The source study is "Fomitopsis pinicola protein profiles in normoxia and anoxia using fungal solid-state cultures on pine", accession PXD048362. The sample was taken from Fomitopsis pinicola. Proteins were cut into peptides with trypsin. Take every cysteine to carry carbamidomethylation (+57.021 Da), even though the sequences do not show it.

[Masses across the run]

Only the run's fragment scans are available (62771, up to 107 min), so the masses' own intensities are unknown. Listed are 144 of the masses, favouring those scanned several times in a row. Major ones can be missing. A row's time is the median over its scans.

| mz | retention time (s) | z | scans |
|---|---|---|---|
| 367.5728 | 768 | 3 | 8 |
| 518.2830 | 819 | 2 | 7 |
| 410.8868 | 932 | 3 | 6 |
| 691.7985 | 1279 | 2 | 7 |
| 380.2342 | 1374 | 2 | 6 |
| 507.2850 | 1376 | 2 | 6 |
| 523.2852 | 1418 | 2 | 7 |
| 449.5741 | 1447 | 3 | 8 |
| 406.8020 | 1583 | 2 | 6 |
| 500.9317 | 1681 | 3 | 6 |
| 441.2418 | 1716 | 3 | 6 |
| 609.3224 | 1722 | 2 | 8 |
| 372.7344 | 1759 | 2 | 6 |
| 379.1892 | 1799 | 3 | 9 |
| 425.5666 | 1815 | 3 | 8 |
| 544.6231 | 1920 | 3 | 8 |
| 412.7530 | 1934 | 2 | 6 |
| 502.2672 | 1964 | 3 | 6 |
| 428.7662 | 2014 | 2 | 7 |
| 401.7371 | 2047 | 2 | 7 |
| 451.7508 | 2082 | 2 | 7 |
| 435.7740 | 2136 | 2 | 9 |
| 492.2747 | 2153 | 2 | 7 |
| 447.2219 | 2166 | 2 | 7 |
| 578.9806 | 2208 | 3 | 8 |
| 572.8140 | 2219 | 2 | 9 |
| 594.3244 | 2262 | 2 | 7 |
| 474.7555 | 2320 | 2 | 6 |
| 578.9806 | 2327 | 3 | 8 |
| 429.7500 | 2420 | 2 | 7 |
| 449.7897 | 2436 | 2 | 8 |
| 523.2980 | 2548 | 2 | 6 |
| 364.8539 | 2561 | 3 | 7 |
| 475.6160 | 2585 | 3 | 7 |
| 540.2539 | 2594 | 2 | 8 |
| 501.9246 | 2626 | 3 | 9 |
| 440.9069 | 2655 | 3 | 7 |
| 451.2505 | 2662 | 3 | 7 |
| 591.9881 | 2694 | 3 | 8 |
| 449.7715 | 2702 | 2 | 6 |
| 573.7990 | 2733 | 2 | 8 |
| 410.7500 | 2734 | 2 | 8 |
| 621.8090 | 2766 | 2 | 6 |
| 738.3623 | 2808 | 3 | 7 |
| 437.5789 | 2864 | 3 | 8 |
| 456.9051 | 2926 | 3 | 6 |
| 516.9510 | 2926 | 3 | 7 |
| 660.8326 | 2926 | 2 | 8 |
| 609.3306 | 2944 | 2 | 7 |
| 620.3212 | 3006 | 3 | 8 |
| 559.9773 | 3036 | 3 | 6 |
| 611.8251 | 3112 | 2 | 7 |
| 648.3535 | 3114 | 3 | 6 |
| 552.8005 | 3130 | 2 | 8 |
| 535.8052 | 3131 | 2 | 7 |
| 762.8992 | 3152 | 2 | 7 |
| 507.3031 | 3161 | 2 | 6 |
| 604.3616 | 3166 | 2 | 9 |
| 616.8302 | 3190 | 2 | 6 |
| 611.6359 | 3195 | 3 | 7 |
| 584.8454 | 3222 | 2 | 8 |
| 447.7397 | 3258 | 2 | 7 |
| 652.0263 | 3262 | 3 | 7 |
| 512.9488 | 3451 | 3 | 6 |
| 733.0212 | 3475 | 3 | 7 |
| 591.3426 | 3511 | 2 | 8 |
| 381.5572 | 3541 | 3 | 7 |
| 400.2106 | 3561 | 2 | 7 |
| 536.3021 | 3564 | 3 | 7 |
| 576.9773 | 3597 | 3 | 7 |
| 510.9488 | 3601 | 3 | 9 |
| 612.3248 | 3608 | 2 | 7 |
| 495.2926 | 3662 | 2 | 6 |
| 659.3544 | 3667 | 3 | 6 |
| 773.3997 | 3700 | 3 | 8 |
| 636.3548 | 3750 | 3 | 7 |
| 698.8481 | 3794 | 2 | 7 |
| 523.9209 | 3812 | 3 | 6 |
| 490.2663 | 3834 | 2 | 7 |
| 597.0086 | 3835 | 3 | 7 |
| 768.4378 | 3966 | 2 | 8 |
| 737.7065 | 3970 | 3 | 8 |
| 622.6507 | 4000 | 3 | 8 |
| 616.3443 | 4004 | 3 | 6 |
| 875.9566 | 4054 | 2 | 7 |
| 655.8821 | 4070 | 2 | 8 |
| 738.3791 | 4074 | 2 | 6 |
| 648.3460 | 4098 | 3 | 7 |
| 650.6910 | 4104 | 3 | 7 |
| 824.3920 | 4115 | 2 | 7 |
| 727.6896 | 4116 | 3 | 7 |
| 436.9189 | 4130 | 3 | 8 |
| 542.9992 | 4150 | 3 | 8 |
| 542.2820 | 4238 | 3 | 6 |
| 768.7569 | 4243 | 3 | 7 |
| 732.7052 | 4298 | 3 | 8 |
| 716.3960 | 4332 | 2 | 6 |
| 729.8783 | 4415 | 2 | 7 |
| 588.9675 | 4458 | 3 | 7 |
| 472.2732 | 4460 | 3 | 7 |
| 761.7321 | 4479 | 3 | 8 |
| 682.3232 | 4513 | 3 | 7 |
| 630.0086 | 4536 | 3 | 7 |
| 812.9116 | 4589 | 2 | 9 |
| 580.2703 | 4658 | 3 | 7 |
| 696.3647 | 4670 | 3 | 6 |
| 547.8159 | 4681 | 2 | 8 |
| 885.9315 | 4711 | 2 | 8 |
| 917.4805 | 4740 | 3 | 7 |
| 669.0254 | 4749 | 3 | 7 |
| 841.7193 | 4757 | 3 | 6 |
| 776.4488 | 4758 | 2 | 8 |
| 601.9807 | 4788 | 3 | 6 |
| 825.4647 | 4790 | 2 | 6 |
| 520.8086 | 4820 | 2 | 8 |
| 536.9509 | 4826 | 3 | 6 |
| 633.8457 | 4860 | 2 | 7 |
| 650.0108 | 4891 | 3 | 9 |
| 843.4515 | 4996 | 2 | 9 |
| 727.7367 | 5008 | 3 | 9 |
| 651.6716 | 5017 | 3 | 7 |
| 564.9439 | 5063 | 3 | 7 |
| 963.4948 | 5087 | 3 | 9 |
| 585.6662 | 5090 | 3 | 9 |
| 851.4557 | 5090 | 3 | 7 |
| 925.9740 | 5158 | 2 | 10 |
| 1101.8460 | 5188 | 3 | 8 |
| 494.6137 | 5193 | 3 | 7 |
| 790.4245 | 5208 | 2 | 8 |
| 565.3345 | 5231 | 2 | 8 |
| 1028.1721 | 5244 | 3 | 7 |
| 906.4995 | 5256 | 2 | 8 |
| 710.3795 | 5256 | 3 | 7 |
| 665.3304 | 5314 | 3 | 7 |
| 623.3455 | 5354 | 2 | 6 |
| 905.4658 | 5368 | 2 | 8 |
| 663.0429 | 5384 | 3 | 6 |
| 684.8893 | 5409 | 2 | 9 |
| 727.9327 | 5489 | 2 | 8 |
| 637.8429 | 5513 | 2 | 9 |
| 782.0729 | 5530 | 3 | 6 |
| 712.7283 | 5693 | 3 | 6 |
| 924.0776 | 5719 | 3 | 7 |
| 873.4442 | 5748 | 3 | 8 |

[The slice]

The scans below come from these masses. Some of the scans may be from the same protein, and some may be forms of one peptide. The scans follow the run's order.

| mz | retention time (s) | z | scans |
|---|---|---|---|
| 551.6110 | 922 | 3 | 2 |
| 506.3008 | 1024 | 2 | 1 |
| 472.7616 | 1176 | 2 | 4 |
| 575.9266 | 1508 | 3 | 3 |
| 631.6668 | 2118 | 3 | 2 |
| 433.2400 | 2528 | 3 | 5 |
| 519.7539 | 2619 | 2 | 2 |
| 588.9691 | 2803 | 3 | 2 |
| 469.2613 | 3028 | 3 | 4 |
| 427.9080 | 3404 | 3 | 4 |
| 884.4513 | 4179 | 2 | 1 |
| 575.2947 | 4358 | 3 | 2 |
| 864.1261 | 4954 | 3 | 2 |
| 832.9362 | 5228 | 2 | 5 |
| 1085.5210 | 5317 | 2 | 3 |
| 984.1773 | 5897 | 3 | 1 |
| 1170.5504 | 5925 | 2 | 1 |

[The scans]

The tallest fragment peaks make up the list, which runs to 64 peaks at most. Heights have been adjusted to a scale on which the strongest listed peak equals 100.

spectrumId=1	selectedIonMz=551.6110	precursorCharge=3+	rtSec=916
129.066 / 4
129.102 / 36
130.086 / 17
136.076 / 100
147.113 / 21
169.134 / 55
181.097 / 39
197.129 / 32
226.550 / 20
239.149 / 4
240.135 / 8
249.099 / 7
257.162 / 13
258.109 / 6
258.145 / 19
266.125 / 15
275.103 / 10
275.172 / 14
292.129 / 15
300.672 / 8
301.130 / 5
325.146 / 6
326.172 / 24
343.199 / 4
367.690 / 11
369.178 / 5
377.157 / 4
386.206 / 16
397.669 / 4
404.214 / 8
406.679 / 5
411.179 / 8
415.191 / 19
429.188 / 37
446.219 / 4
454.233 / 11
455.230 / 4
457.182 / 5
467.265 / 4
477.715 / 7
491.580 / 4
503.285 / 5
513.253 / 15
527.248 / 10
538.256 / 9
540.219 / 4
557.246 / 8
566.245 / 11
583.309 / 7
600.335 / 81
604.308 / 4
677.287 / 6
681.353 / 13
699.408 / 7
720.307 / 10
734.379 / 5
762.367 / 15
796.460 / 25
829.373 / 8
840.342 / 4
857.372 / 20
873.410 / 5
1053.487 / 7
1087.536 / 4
Ions assigned: 147.113: y1; 275.172: y2; 404.214: y3; 503.285: y4; 600.335: y5; 300.672: y5(2+); 699.408: y6; 796.460: y7; 467.265: y8(2+); 681.353: y11(2+); 292.129: b2; 429.188: b3; 557.246: b4; 720.307: b5; 857.372: b6; 477.715: b7(2+); 1053.487: b8; 527.248: b8(2+); 129.102: y1-H2O; 130.086: y1-NH3; 257.162: y2-H2O; 258.145: y2-NH3; 386.206: y3-H2O; 583.309: y5-NH3; 604.308: y10-NH3(2+); 275.103: b2-NH3; 411.179: b3-H2O; 540.219: b4-NH3; 840.342: b6-NH3; 829.373: a6; 169.134: internal-PV-CO; 197.129: internal-PV; 258.109: internal-EQ; 266.125: internal-QH; 301.130: internal-YH; 326.172: internal-PVE; 454.233: internal-PVEQ; 566.245: internal-HQYH; 136.076: Y immonium
Best match: YQHQYHPVPVEQK - confident

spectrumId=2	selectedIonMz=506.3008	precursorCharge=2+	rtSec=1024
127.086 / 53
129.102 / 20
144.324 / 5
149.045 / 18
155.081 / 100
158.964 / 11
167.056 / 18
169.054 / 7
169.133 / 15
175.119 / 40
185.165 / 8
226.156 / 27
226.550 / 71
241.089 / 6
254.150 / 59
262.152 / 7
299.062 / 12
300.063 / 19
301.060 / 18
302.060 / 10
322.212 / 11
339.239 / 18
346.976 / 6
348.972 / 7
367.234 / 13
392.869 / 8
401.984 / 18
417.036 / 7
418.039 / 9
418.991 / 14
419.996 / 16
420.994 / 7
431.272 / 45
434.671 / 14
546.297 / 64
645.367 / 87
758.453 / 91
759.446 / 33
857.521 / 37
Ions assigned: 175.119: y1; 431.272: y4; 546.297: y5; 645.367: y6; 758.453: y7; 857.521: y8; 155.081: b2; 254.150: b3; 367.234: b4; 127.086: a2; 226.156: a3; 339.239: a4
Best match: GPVLVDGAKR - confident

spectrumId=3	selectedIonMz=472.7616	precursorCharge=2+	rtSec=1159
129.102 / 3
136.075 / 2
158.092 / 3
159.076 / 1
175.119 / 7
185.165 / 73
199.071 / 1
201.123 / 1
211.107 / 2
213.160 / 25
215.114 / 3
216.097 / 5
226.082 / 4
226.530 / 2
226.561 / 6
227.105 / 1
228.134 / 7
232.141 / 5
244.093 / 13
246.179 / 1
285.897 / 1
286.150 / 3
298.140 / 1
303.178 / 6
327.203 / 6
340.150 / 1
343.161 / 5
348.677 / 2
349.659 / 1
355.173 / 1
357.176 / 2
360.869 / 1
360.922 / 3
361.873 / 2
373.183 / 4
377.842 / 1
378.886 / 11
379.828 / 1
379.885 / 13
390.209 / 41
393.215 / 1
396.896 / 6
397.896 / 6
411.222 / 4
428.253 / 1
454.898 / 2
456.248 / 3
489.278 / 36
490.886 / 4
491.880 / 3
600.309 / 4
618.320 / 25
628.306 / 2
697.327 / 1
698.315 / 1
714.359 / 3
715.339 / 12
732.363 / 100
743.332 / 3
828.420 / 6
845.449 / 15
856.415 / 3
Ions assigned: 175.119: y1; 232.141: y2; 303.178: y3; 390.209: y4; 489.278: y5; 618.320: y6; 732.363: y7; 845.449: y8; 213.160: b2; 327.203: b3; 456.248: b4; 158.092: y1-NH3; 215.114: y2-NH3; 286.150: y3-NH3; 373.183: y4-NH3; 600.309: y6-H2O; 714.359: y7-H2O; 715.339: y7-NH3; 828.420: y8-NH3; 185.165: a2; 428.253: a4; 159.076: internal-SA; 216.097: internal-SAG; 226.082: internal-NE-H2O; 228.134: internal-LN; 244.093: internal-NE; 343.161: internal-NEV; 357.176: internal-LNE
Best match: VLNEVSAGR - confident

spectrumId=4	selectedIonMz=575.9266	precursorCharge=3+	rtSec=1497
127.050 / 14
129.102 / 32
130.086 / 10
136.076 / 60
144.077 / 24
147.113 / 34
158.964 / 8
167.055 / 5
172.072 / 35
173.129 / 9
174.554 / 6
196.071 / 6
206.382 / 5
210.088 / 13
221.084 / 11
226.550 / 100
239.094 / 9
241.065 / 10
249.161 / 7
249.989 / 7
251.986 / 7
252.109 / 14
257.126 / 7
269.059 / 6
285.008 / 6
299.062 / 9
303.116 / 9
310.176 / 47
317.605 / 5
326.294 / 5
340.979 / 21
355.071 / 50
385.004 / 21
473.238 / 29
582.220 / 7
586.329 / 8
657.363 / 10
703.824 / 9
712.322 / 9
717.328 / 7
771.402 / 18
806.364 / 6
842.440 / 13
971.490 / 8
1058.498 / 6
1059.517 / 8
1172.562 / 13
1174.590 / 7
Ions assigned: 147.113: y1; 310.176: y2; 473.238: y3; 586.329: y4; 657.363: y5; 771.402: y6; 842.440: y7; 971.490: y8; 1058.498: y9; 1172.562: y10; 712.322: y13(2+); 806.364: y15(2+); 172.072: b2; 303.116: b3; 129.102: y1-H2O; 130.086: y1-NH3; 703.824: y13-NH3(2+); 144.077: a2; 252.109: internal-HN; 257.126: internal-ANA; 136.076: Y immonium
Best match: NGMGGHNSEANALYYK - confident

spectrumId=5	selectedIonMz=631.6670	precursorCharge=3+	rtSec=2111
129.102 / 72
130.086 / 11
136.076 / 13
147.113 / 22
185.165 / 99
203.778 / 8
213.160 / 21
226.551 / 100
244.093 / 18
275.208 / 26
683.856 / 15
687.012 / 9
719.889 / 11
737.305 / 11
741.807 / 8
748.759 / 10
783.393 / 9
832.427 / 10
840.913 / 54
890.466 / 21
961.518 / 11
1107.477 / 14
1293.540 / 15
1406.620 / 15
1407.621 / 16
Ions assigned: 147.113: y1; 275.208: y2; 683.856: y10(2+); 783.393: y12(2+); 840.913: y13(2+); 890.466: y14(2+); 213.160: b2; 129.102: y1-H2O; 130.086: y1-NH3; 185.165: a2; 244.093: internal-DQ; 136.076: Y immonium
Best match: LVDQAYQDRTEWIKK - fairly confident

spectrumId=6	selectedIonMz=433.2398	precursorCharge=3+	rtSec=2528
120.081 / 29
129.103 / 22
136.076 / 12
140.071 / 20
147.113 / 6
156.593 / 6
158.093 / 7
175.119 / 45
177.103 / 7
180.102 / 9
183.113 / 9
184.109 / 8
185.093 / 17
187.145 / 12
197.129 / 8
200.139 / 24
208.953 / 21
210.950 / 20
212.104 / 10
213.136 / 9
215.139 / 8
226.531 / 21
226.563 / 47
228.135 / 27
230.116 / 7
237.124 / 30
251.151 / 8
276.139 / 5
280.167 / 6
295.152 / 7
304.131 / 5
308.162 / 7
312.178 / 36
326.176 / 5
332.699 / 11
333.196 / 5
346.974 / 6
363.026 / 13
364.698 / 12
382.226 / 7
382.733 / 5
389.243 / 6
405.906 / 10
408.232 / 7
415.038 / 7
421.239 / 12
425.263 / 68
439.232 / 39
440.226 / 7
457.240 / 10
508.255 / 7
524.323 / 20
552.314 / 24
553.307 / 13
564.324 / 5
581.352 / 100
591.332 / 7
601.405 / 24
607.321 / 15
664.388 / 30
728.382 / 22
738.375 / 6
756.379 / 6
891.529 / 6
Ions assigned: 175.119: y1; 312.178: y2; 156.593: y2(2+); 425.263: y3; 213.136: y3(2+); 524.323: y4; 581.352: y5; 728.382: y6; 364.698: y6(2+); 421.239: y7(2+); 230.116: b2; 457.240: b4; 158.093: y1-NH3; 295.152: y2-NH3; 408.232: y3-NH3; 564.324: y5-NH3; 664.388: y6-CH4SO; 332.699: y6-CH4SO(2+); 389.243: y7-CH4SO(2+); 212.104: b2-H2O; 326.176: b3-NH3; 439.232: b4-H2O; 552.314: b5-H2O; 553.307: b5-NH3; 756.379: b7-H2O; 187.145: internal-TL-CO; 197.129: internal-TL-H2O; 200.139: internal-LN-CO; 215.139: internal-TL; 228.135: internal-LN; 251.151: internal-IH; 304.131: internal-M[Oxidation]GV
Best match: QTLNIM[Oxidation]GVIHR - confident

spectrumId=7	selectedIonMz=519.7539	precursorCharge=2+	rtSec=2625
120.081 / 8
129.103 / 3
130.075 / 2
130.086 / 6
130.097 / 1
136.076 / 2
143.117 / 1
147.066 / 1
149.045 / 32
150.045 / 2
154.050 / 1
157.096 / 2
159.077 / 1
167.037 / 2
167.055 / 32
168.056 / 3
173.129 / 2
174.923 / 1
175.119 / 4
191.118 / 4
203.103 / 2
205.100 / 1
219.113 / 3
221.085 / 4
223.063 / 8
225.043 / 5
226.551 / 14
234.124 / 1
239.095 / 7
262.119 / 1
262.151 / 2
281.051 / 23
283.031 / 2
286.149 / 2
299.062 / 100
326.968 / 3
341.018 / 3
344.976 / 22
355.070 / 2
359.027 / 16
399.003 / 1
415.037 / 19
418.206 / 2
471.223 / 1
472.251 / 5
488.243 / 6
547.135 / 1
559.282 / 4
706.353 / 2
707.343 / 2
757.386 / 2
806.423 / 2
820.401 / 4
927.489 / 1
Ions assigned: 175.119: y1; 262.151: y2; 488.243: y4; 559.282: y5; 706.353: y6; 820.401: y7; 219.113: b2; 471.223: y4-NH3; 191.118: a2; 120.081: F immonium
Best match: AFNFAPESR - fairly confident

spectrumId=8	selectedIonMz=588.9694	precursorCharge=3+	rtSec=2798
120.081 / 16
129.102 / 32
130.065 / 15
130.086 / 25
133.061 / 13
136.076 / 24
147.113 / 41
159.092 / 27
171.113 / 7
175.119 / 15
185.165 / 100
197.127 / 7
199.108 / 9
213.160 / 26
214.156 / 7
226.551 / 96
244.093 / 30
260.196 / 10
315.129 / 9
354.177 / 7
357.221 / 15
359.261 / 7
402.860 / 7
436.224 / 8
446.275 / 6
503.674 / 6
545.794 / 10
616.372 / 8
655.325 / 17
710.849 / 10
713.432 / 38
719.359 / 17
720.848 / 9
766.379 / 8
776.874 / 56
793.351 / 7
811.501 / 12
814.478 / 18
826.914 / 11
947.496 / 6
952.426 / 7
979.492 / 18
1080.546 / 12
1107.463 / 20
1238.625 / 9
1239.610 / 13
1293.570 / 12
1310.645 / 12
Relative to scan 5, this peptide measures about 128.09 Da lighter. Recurring here: scan 5's b2 and y1. Moved by the same mass, divided by the ion's charge: that scan's y12(2+) to 719.359 (y11(2+) here), y13(2+) to 776.874 (y12(2+) here).
Ions assigned: 147.113: y1; 260.196: y2; 446.275: y3; 947.496: y7; 1238.625: y9; 655.325: y10(2+); 719.359: y11(2+); 776.874: y12(2+); 213.160: b2; 129.102: y1-H2O; 130.086: y1-NH3; 710.849: y11-NH3(2+); 185.165: a2; 244.093: internal-DQ; 315.129: internal-DQA; 136.076: Y immonium; 159.092: W immonium
Best match: LVDQAYQDRTEWIK - confident

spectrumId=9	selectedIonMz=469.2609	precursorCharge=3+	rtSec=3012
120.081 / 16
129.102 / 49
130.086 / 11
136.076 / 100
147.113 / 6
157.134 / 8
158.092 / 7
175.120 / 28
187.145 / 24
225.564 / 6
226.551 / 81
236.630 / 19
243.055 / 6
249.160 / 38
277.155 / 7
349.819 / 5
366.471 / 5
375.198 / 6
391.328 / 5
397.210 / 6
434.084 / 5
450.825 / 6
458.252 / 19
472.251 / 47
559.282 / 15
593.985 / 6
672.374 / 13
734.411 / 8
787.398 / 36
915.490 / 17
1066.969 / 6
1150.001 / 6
Ions assigned: 175.120: y1; 375.198: y3; 472.251: y4; 236.630: y4(2+); 559.282: y5; 672.374: y6; 787.398: y7; 915.490: y8; 458.252: y8(2+); 277.155: b2; 734.411: b6; 158.092: y1-NH3; 249.160: a2; 136.076: Y immonium
Best match: YLTIKDLSPAER - confident

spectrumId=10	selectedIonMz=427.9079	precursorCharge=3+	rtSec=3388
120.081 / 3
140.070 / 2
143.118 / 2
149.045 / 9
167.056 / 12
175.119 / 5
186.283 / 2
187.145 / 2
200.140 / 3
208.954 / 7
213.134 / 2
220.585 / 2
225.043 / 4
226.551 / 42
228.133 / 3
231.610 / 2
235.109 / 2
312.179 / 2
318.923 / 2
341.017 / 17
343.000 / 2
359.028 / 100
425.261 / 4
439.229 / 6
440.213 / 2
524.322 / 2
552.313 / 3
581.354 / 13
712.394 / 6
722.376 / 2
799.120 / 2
Compared with scan 6, this peptide measures about 16.00 Da lighter. Recurring here: scan 6's y1, y2, y3, y3(2+) and y5. Moved by the same mass: scan 6's y6 to 712.394.
Ions assigned: 175.119: y1; 312.179: y2; 425.261: y3; 213.134: y3(2+); 581.354: y5; 712.394: y6; 439.229: b4-H2O; 440.213: b4-NH3; 552.313: b5-H2O
Best match: QTLNIMGVIHR - confident

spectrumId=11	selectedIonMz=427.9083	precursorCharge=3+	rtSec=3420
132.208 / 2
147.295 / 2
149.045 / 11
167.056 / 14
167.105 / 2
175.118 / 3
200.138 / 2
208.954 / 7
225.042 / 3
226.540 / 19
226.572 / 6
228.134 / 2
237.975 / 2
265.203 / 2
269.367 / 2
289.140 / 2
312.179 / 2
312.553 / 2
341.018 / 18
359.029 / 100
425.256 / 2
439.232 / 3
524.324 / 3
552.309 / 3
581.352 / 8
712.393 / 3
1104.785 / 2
The same precursor as scan 10. Shared peaks include that scan's y1, y2, y3, y5 and y6.
Ions assigned: 175.118: y1; 312.179: y2; 425.256: y3; 524.324: y4; 581.352: y5; 712.393: y6; 439.232: b4-H2O; 552.309: b5-H2O
Best match: QTLNIMGVIHR - fairly confident

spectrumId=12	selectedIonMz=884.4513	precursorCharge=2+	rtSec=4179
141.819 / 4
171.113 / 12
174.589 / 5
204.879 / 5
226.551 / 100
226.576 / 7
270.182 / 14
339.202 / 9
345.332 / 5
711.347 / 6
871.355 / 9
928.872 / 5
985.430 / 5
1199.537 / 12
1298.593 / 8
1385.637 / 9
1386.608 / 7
Ions assigned: 871.355: y7; 1199.537: y10; 1298.593: y11; 1385.637: y12; 171.113: b2; 270.182: b3
Best match: GIVLSVSQICSYDQAK - fairly confident

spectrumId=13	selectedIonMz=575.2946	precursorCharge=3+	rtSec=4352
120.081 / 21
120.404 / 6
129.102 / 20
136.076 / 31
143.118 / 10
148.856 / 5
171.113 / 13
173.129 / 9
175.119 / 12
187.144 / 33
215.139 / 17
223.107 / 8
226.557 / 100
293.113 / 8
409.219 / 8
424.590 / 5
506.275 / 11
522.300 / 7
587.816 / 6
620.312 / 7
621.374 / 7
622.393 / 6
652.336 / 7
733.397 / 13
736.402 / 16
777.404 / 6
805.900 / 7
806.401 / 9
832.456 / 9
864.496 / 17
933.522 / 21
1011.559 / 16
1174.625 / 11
Ions assigned: 175.119: y1; 409.219: y3; 522.300: y4; 621.374: y5; 736.402: y6; 864.496: y7; 1011.559: y8; 506.275: y8(2+); 1174.625: y9; 587.816: y9(2+); 652.336: y10(2+); 805.900: y13(2+); 171.113: b2; 143.118: a2; 293.113: internal-YE; 120.081: F immonium; 136.076: Y immonium; 806.401: y13(2+) isotope
Best match: LGSYEYFKDVLYAR - confident

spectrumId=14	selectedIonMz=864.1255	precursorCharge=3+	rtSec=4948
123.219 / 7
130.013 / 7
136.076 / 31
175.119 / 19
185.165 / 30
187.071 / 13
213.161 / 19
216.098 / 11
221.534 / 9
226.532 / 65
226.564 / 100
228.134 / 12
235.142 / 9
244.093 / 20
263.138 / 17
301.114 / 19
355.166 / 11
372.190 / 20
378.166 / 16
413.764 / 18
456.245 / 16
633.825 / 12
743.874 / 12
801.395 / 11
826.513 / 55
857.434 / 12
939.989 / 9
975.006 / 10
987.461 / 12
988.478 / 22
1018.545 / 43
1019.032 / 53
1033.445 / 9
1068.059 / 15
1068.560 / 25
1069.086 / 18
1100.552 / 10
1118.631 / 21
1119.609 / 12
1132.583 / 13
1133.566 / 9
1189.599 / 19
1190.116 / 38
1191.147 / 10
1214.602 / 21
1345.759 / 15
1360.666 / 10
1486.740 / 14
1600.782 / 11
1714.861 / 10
Compared with scan 3, this peptide measures about 1645.85 Da heavier. Recurring here: that scan's b2, b4 and y1.
Ions assigned: 175.119: y1; 826.513: y7; 413.764: y7(2+); 1118.631: y9; 1345.759: y12; 975.006: y18(2+); 1018.545: y19(2+); 1068.059: y20(2+); 1132.583: y21(2+); 1189.599: y22(2+); 213.161: b2; 456.245: b4; 185.165: a2; 216.098: internal-SAG; 228.134: internal-GGI; 136.076: Y immonium; 1068.560: y20(2+) isotope
Best match: VLNEVSAGRFGDGGIYEPLLNTIR - fairly confident

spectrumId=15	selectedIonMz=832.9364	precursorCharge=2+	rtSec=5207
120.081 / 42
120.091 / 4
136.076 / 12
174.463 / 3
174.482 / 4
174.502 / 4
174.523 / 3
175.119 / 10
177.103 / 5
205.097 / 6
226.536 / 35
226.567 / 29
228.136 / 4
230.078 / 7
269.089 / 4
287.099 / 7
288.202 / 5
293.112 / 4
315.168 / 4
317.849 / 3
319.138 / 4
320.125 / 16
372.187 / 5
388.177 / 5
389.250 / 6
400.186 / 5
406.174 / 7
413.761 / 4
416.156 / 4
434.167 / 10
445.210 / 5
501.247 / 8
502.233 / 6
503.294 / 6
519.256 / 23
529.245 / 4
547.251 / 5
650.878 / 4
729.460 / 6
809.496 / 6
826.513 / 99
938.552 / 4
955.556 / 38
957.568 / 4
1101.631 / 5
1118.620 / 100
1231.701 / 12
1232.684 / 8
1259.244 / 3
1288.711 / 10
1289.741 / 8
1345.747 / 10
Against scan 14, the neutral mass is about 925.50 Da lighter. The peaks in common include that scan's y1, y7, y7(2+), y9 and y12.
Ions assigned: 175.119: y1; 288.202: y2; 389.250: y3; 503.294: y4; 729.460: y6; 826.513: y7; 413.761: y7(2+); 955.556: y8; 1118.620: y9; 1231.701: y10; 1345.747: y12; 205.097: b2; 320.125: b3; 434.167: b5; 547.251: b6; 416.156: b5-H2O; 529.245: b6-H2O; 177.103: a2; 406.174: a5; 519.256: a6; 228.136: internal-LN; 230.078: internal-GDG; 287.099: internal-GDGG; 293.112: internal-YE; 120.081: F immonium; 136.076: Y immonium
Best match: FGDGGIYEPLLNTIR - confident

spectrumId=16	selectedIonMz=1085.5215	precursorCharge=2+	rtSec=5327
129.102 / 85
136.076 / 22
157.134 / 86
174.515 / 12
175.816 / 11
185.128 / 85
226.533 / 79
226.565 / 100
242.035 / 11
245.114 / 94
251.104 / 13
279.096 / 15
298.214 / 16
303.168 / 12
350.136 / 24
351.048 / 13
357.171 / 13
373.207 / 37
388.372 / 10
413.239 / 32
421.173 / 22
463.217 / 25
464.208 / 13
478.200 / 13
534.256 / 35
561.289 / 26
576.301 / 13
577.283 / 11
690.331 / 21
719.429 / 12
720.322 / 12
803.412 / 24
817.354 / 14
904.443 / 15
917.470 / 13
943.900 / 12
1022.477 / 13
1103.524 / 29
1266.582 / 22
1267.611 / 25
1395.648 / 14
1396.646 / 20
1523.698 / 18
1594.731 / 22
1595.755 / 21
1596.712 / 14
Ions assigned: 245.114: y2; 373.207: y3; 561.289: y5; 690.331: y6; 803.412: y7; 917.470: y8; 1103.524: y9; 1266.582: y10; 1395.648: y11; 1523.698: y12; 1594.731: y13; 185.128: b2; 298.214: b3; 413.239: b4; 576.301: b5; 904.443: b8; 157.134: a2; 251.104: internal-DY-CO; 279.096: internal-DY; 350.136: internal-DYA; 421.173: internal-QEY; 463.217: internal-IDYA; 136.076: Y immonium; 1396.646: y11 isotope
Best match: AIIDYAQEYWNIESTKPE - confident

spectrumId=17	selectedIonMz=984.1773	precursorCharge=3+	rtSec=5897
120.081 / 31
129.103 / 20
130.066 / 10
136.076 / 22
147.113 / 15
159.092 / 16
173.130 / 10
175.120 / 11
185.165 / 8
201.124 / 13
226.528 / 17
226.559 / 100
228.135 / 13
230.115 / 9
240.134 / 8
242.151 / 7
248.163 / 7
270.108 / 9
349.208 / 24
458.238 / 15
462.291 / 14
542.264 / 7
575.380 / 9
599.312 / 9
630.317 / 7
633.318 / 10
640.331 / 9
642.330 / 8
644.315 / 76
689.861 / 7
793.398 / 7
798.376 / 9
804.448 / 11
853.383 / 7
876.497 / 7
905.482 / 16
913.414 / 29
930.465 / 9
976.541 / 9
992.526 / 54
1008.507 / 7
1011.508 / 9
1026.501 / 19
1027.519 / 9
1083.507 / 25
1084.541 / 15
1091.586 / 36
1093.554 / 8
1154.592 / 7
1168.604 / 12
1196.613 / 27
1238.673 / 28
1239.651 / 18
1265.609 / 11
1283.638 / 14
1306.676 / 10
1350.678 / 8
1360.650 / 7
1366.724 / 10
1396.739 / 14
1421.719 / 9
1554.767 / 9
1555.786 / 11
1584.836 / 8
Ions assigned: 147.113: y1; 248.163: y2; 349.208: y3; 462.291: y4; 575.380: y5; 804.448: y7; 905.482: y8; 992.526: y9; 1091.586: y10; 1238.673: y11; 1366.724: y12; 458.238: b4; 644.315: b5; 798.376: b7; 913.414: b8; 1026.501: b9; 1083.507: b10; 542.264: b10(2+); 1196.613: b11; 1283.638: b12; 642.330: b12(2+); 1396.739: b13; 930.465: b17(2+); 129.103: y1-H2O; 1008.507: b9-H2O; 1265.609: b12-H2O; 633.318: b12-H2O(2+); 689.861: b13-H2O(2+); 1168.604: a11; 173.130: internal-IS-CO; 201.124: internal-IS; 230.115: internal-TQ; 270.108: internal-PGD; 120.081: F immonium; 159.092: W immonium
Best match: DRSVWPGDLGISLSTQFVSTNDIITTK - confident

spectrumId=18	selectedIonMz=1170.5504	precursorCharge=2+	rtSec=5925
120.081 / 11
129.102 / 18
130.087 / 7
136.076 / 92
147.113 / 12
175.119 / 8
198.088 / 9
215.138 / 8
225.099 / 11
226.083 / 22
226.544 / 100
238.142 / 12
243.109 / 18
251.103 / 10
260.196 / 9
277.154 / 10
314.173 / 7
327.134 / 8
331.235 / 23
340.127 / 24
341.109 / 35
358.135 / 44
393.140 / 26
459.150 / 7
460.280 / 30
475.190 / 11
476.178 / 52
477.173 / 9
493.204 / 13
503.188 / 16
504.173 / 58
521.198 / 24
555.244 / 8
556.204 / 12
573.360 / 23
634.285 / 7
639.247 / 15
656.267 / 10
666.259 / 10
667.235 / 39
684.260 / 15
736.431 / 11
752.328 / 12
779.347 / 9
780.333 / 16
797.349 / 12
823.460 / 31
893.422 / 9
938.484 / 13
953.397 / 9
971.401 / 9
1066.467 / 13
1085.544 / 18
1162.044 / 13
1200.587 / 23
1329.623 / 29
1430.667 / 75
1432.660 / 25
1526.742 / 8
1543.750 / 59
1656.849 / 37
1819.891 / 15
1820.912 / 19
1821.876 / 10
Ions assigned: 147.113: y1; 260.196: y2; 331.235: y3; 460.280: y4; 573.360: y5; 736.431: y6; 823.460: y7; 938.484: y8; 1085.544: y9; 1200.587: y10; 1329.623: y11; 1430.667: y12; 1543.750: y13; 1656.849: y14; 1819.891: y15; 243.109: b2; 358.135: b3; 521.198: b4; 684.260: b5; 797.349: b6; 129.102: y1-H2O; 130.087: y1-NH3; 1526.742: y13-NH3; 225.099: b2-H2O; 226.083: b2-NH3; 340.127: b3-H2O; 341.109: b3-NH3; 503.188: b4-H2O; 504.173: b4-NH3; 666.259: b5-H2O; 667.235: b5-NH3; 779.347: b6-H2O; 780.333: b6-NH3; 493.204: a4; 656.267: a5; 1162.044: precursor-NH3(2+); 215.138: internal-LT; 251.103: internal-SY; 277.154: internal-YL; 314.173: internal-IEA; 327.134: internal-YY; 393.140: internal-NDY; 555.244: internal-DYYL; 556.204: internal-NDYY; 120.081: F immonium; 136.076: Y immonium
Best match: QNDYYLLTEDFDSYIEALK - confident

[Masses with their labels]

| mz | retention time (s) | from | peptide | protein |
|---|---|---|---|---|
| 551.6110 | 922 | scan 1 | YQHQYHPVPVEQK | Alpha-1,4 glucan phosphorylase (S8FLU7) |
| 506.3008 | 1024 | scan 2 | GPVLVDGAKR | Alpha-L-rhamnosidase six-hairpin glycosidase domain-containing protein (S8DQD7) |
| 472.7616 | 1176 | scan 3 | VLNEVSAGR | Alpha-1,4 glucan phosphorylase (S8FLU7) |
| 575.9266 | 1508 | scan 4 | NGMGGHNSEANALYYK | Alpha-L-rhamnosidase six-hairpin glycosidase domain-containing protein (S8DQD7) |
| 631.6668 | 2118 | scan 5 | LVDQAYQDRTEWIKK | Alpha-1,4 glucan phosphorylase (S8FLU7) |
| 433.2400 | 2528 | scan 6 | QTLNIM[Oxidation]GVIHR | Alpha-1,4 glucan phosphorylase (S8FLU7) |
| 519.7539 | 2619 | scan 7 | AFNFAPESR | Alpha-L-rhamnosidase six-hairpin glycosidase domain-containing protein (S8DQD7) |
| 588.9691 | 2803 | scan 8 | LVDQAYQDRTEWIK | Alpha-1,4 glucan phosphorylase (S8FLU7) |
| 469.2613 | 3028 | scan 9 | YLTIKDLSPAER | Alpha-1,4 glucan phosphorylase (S8FLU7) |
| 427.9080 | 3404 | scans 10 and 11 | QTLNIMGVIHR | Alpha-1,4 glucan phosphorylase (S8FLU7) |
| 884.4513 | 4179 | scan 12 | GIVLSVSQICSYDQAK | Mitochondrial carrier (S8EM84) |
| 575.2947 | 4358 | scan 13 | LGSYEYFKDVLYAR | Mitochondrial carrier (S8EM84) |
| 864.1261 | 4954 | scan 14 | VLNEVSAGRFGDGGIYEPLLNTIR | Alpha-1,4 glucan phosphorylase (S8FLU7) |
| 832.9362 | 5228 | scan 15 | FGDGGIYEPLLNTIR | Alpha-1,4 glucan phosphorylase (S8FLU7) |
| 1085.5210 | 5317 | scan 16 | AIIDYAQEYWNIESTKPE | Alpha-1,4 glucan phosphorylase (S8FLU7) |
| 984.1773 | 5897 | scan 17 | DRSVWPGDLGISLSTQFVSTNDIITTK | Alpha-L-rhamnosidase six-hairpin glycosidase domain-containing protein (S8DQD7) |
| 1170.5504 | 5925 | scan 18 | QNDYYLLTEDFDSYIEALK | Alpha-1,4 glucan phosphorylase (S8FLU7) |

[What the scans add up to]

- Scans 1, 3, 5, 6, 8, 9, 10, 11, 14, 15, 16 and 18: 10 peptides of Alpha-1,4 glucan phosphorylase (FOMPIDRAFT_1124792, S8FLU7, Fomitopsis schrenkii). These scans cover residues 611-633, 761-773, 780-837 and 853-870 of its 870 residues.
- Scans 2, 4, 7 and 17: 4 peptides of Alpha-L-rhamnosidase six-hairpin glycosidase domain-containing protein (FOMPIDRAFT_145400, S8DQD7, Fomitopsis schrenkii). These scans cover residues 27-35, 241-277 and 373-388 of its 672 residues.
- Scans 12 and 13: 2 peptides of Mitochondrial carrier (FOMPIDRAFT_1034659, S8EM84, Fomitopsis schrenkii). These scans cover residues 92-105 and 192-207 of its 309 residues.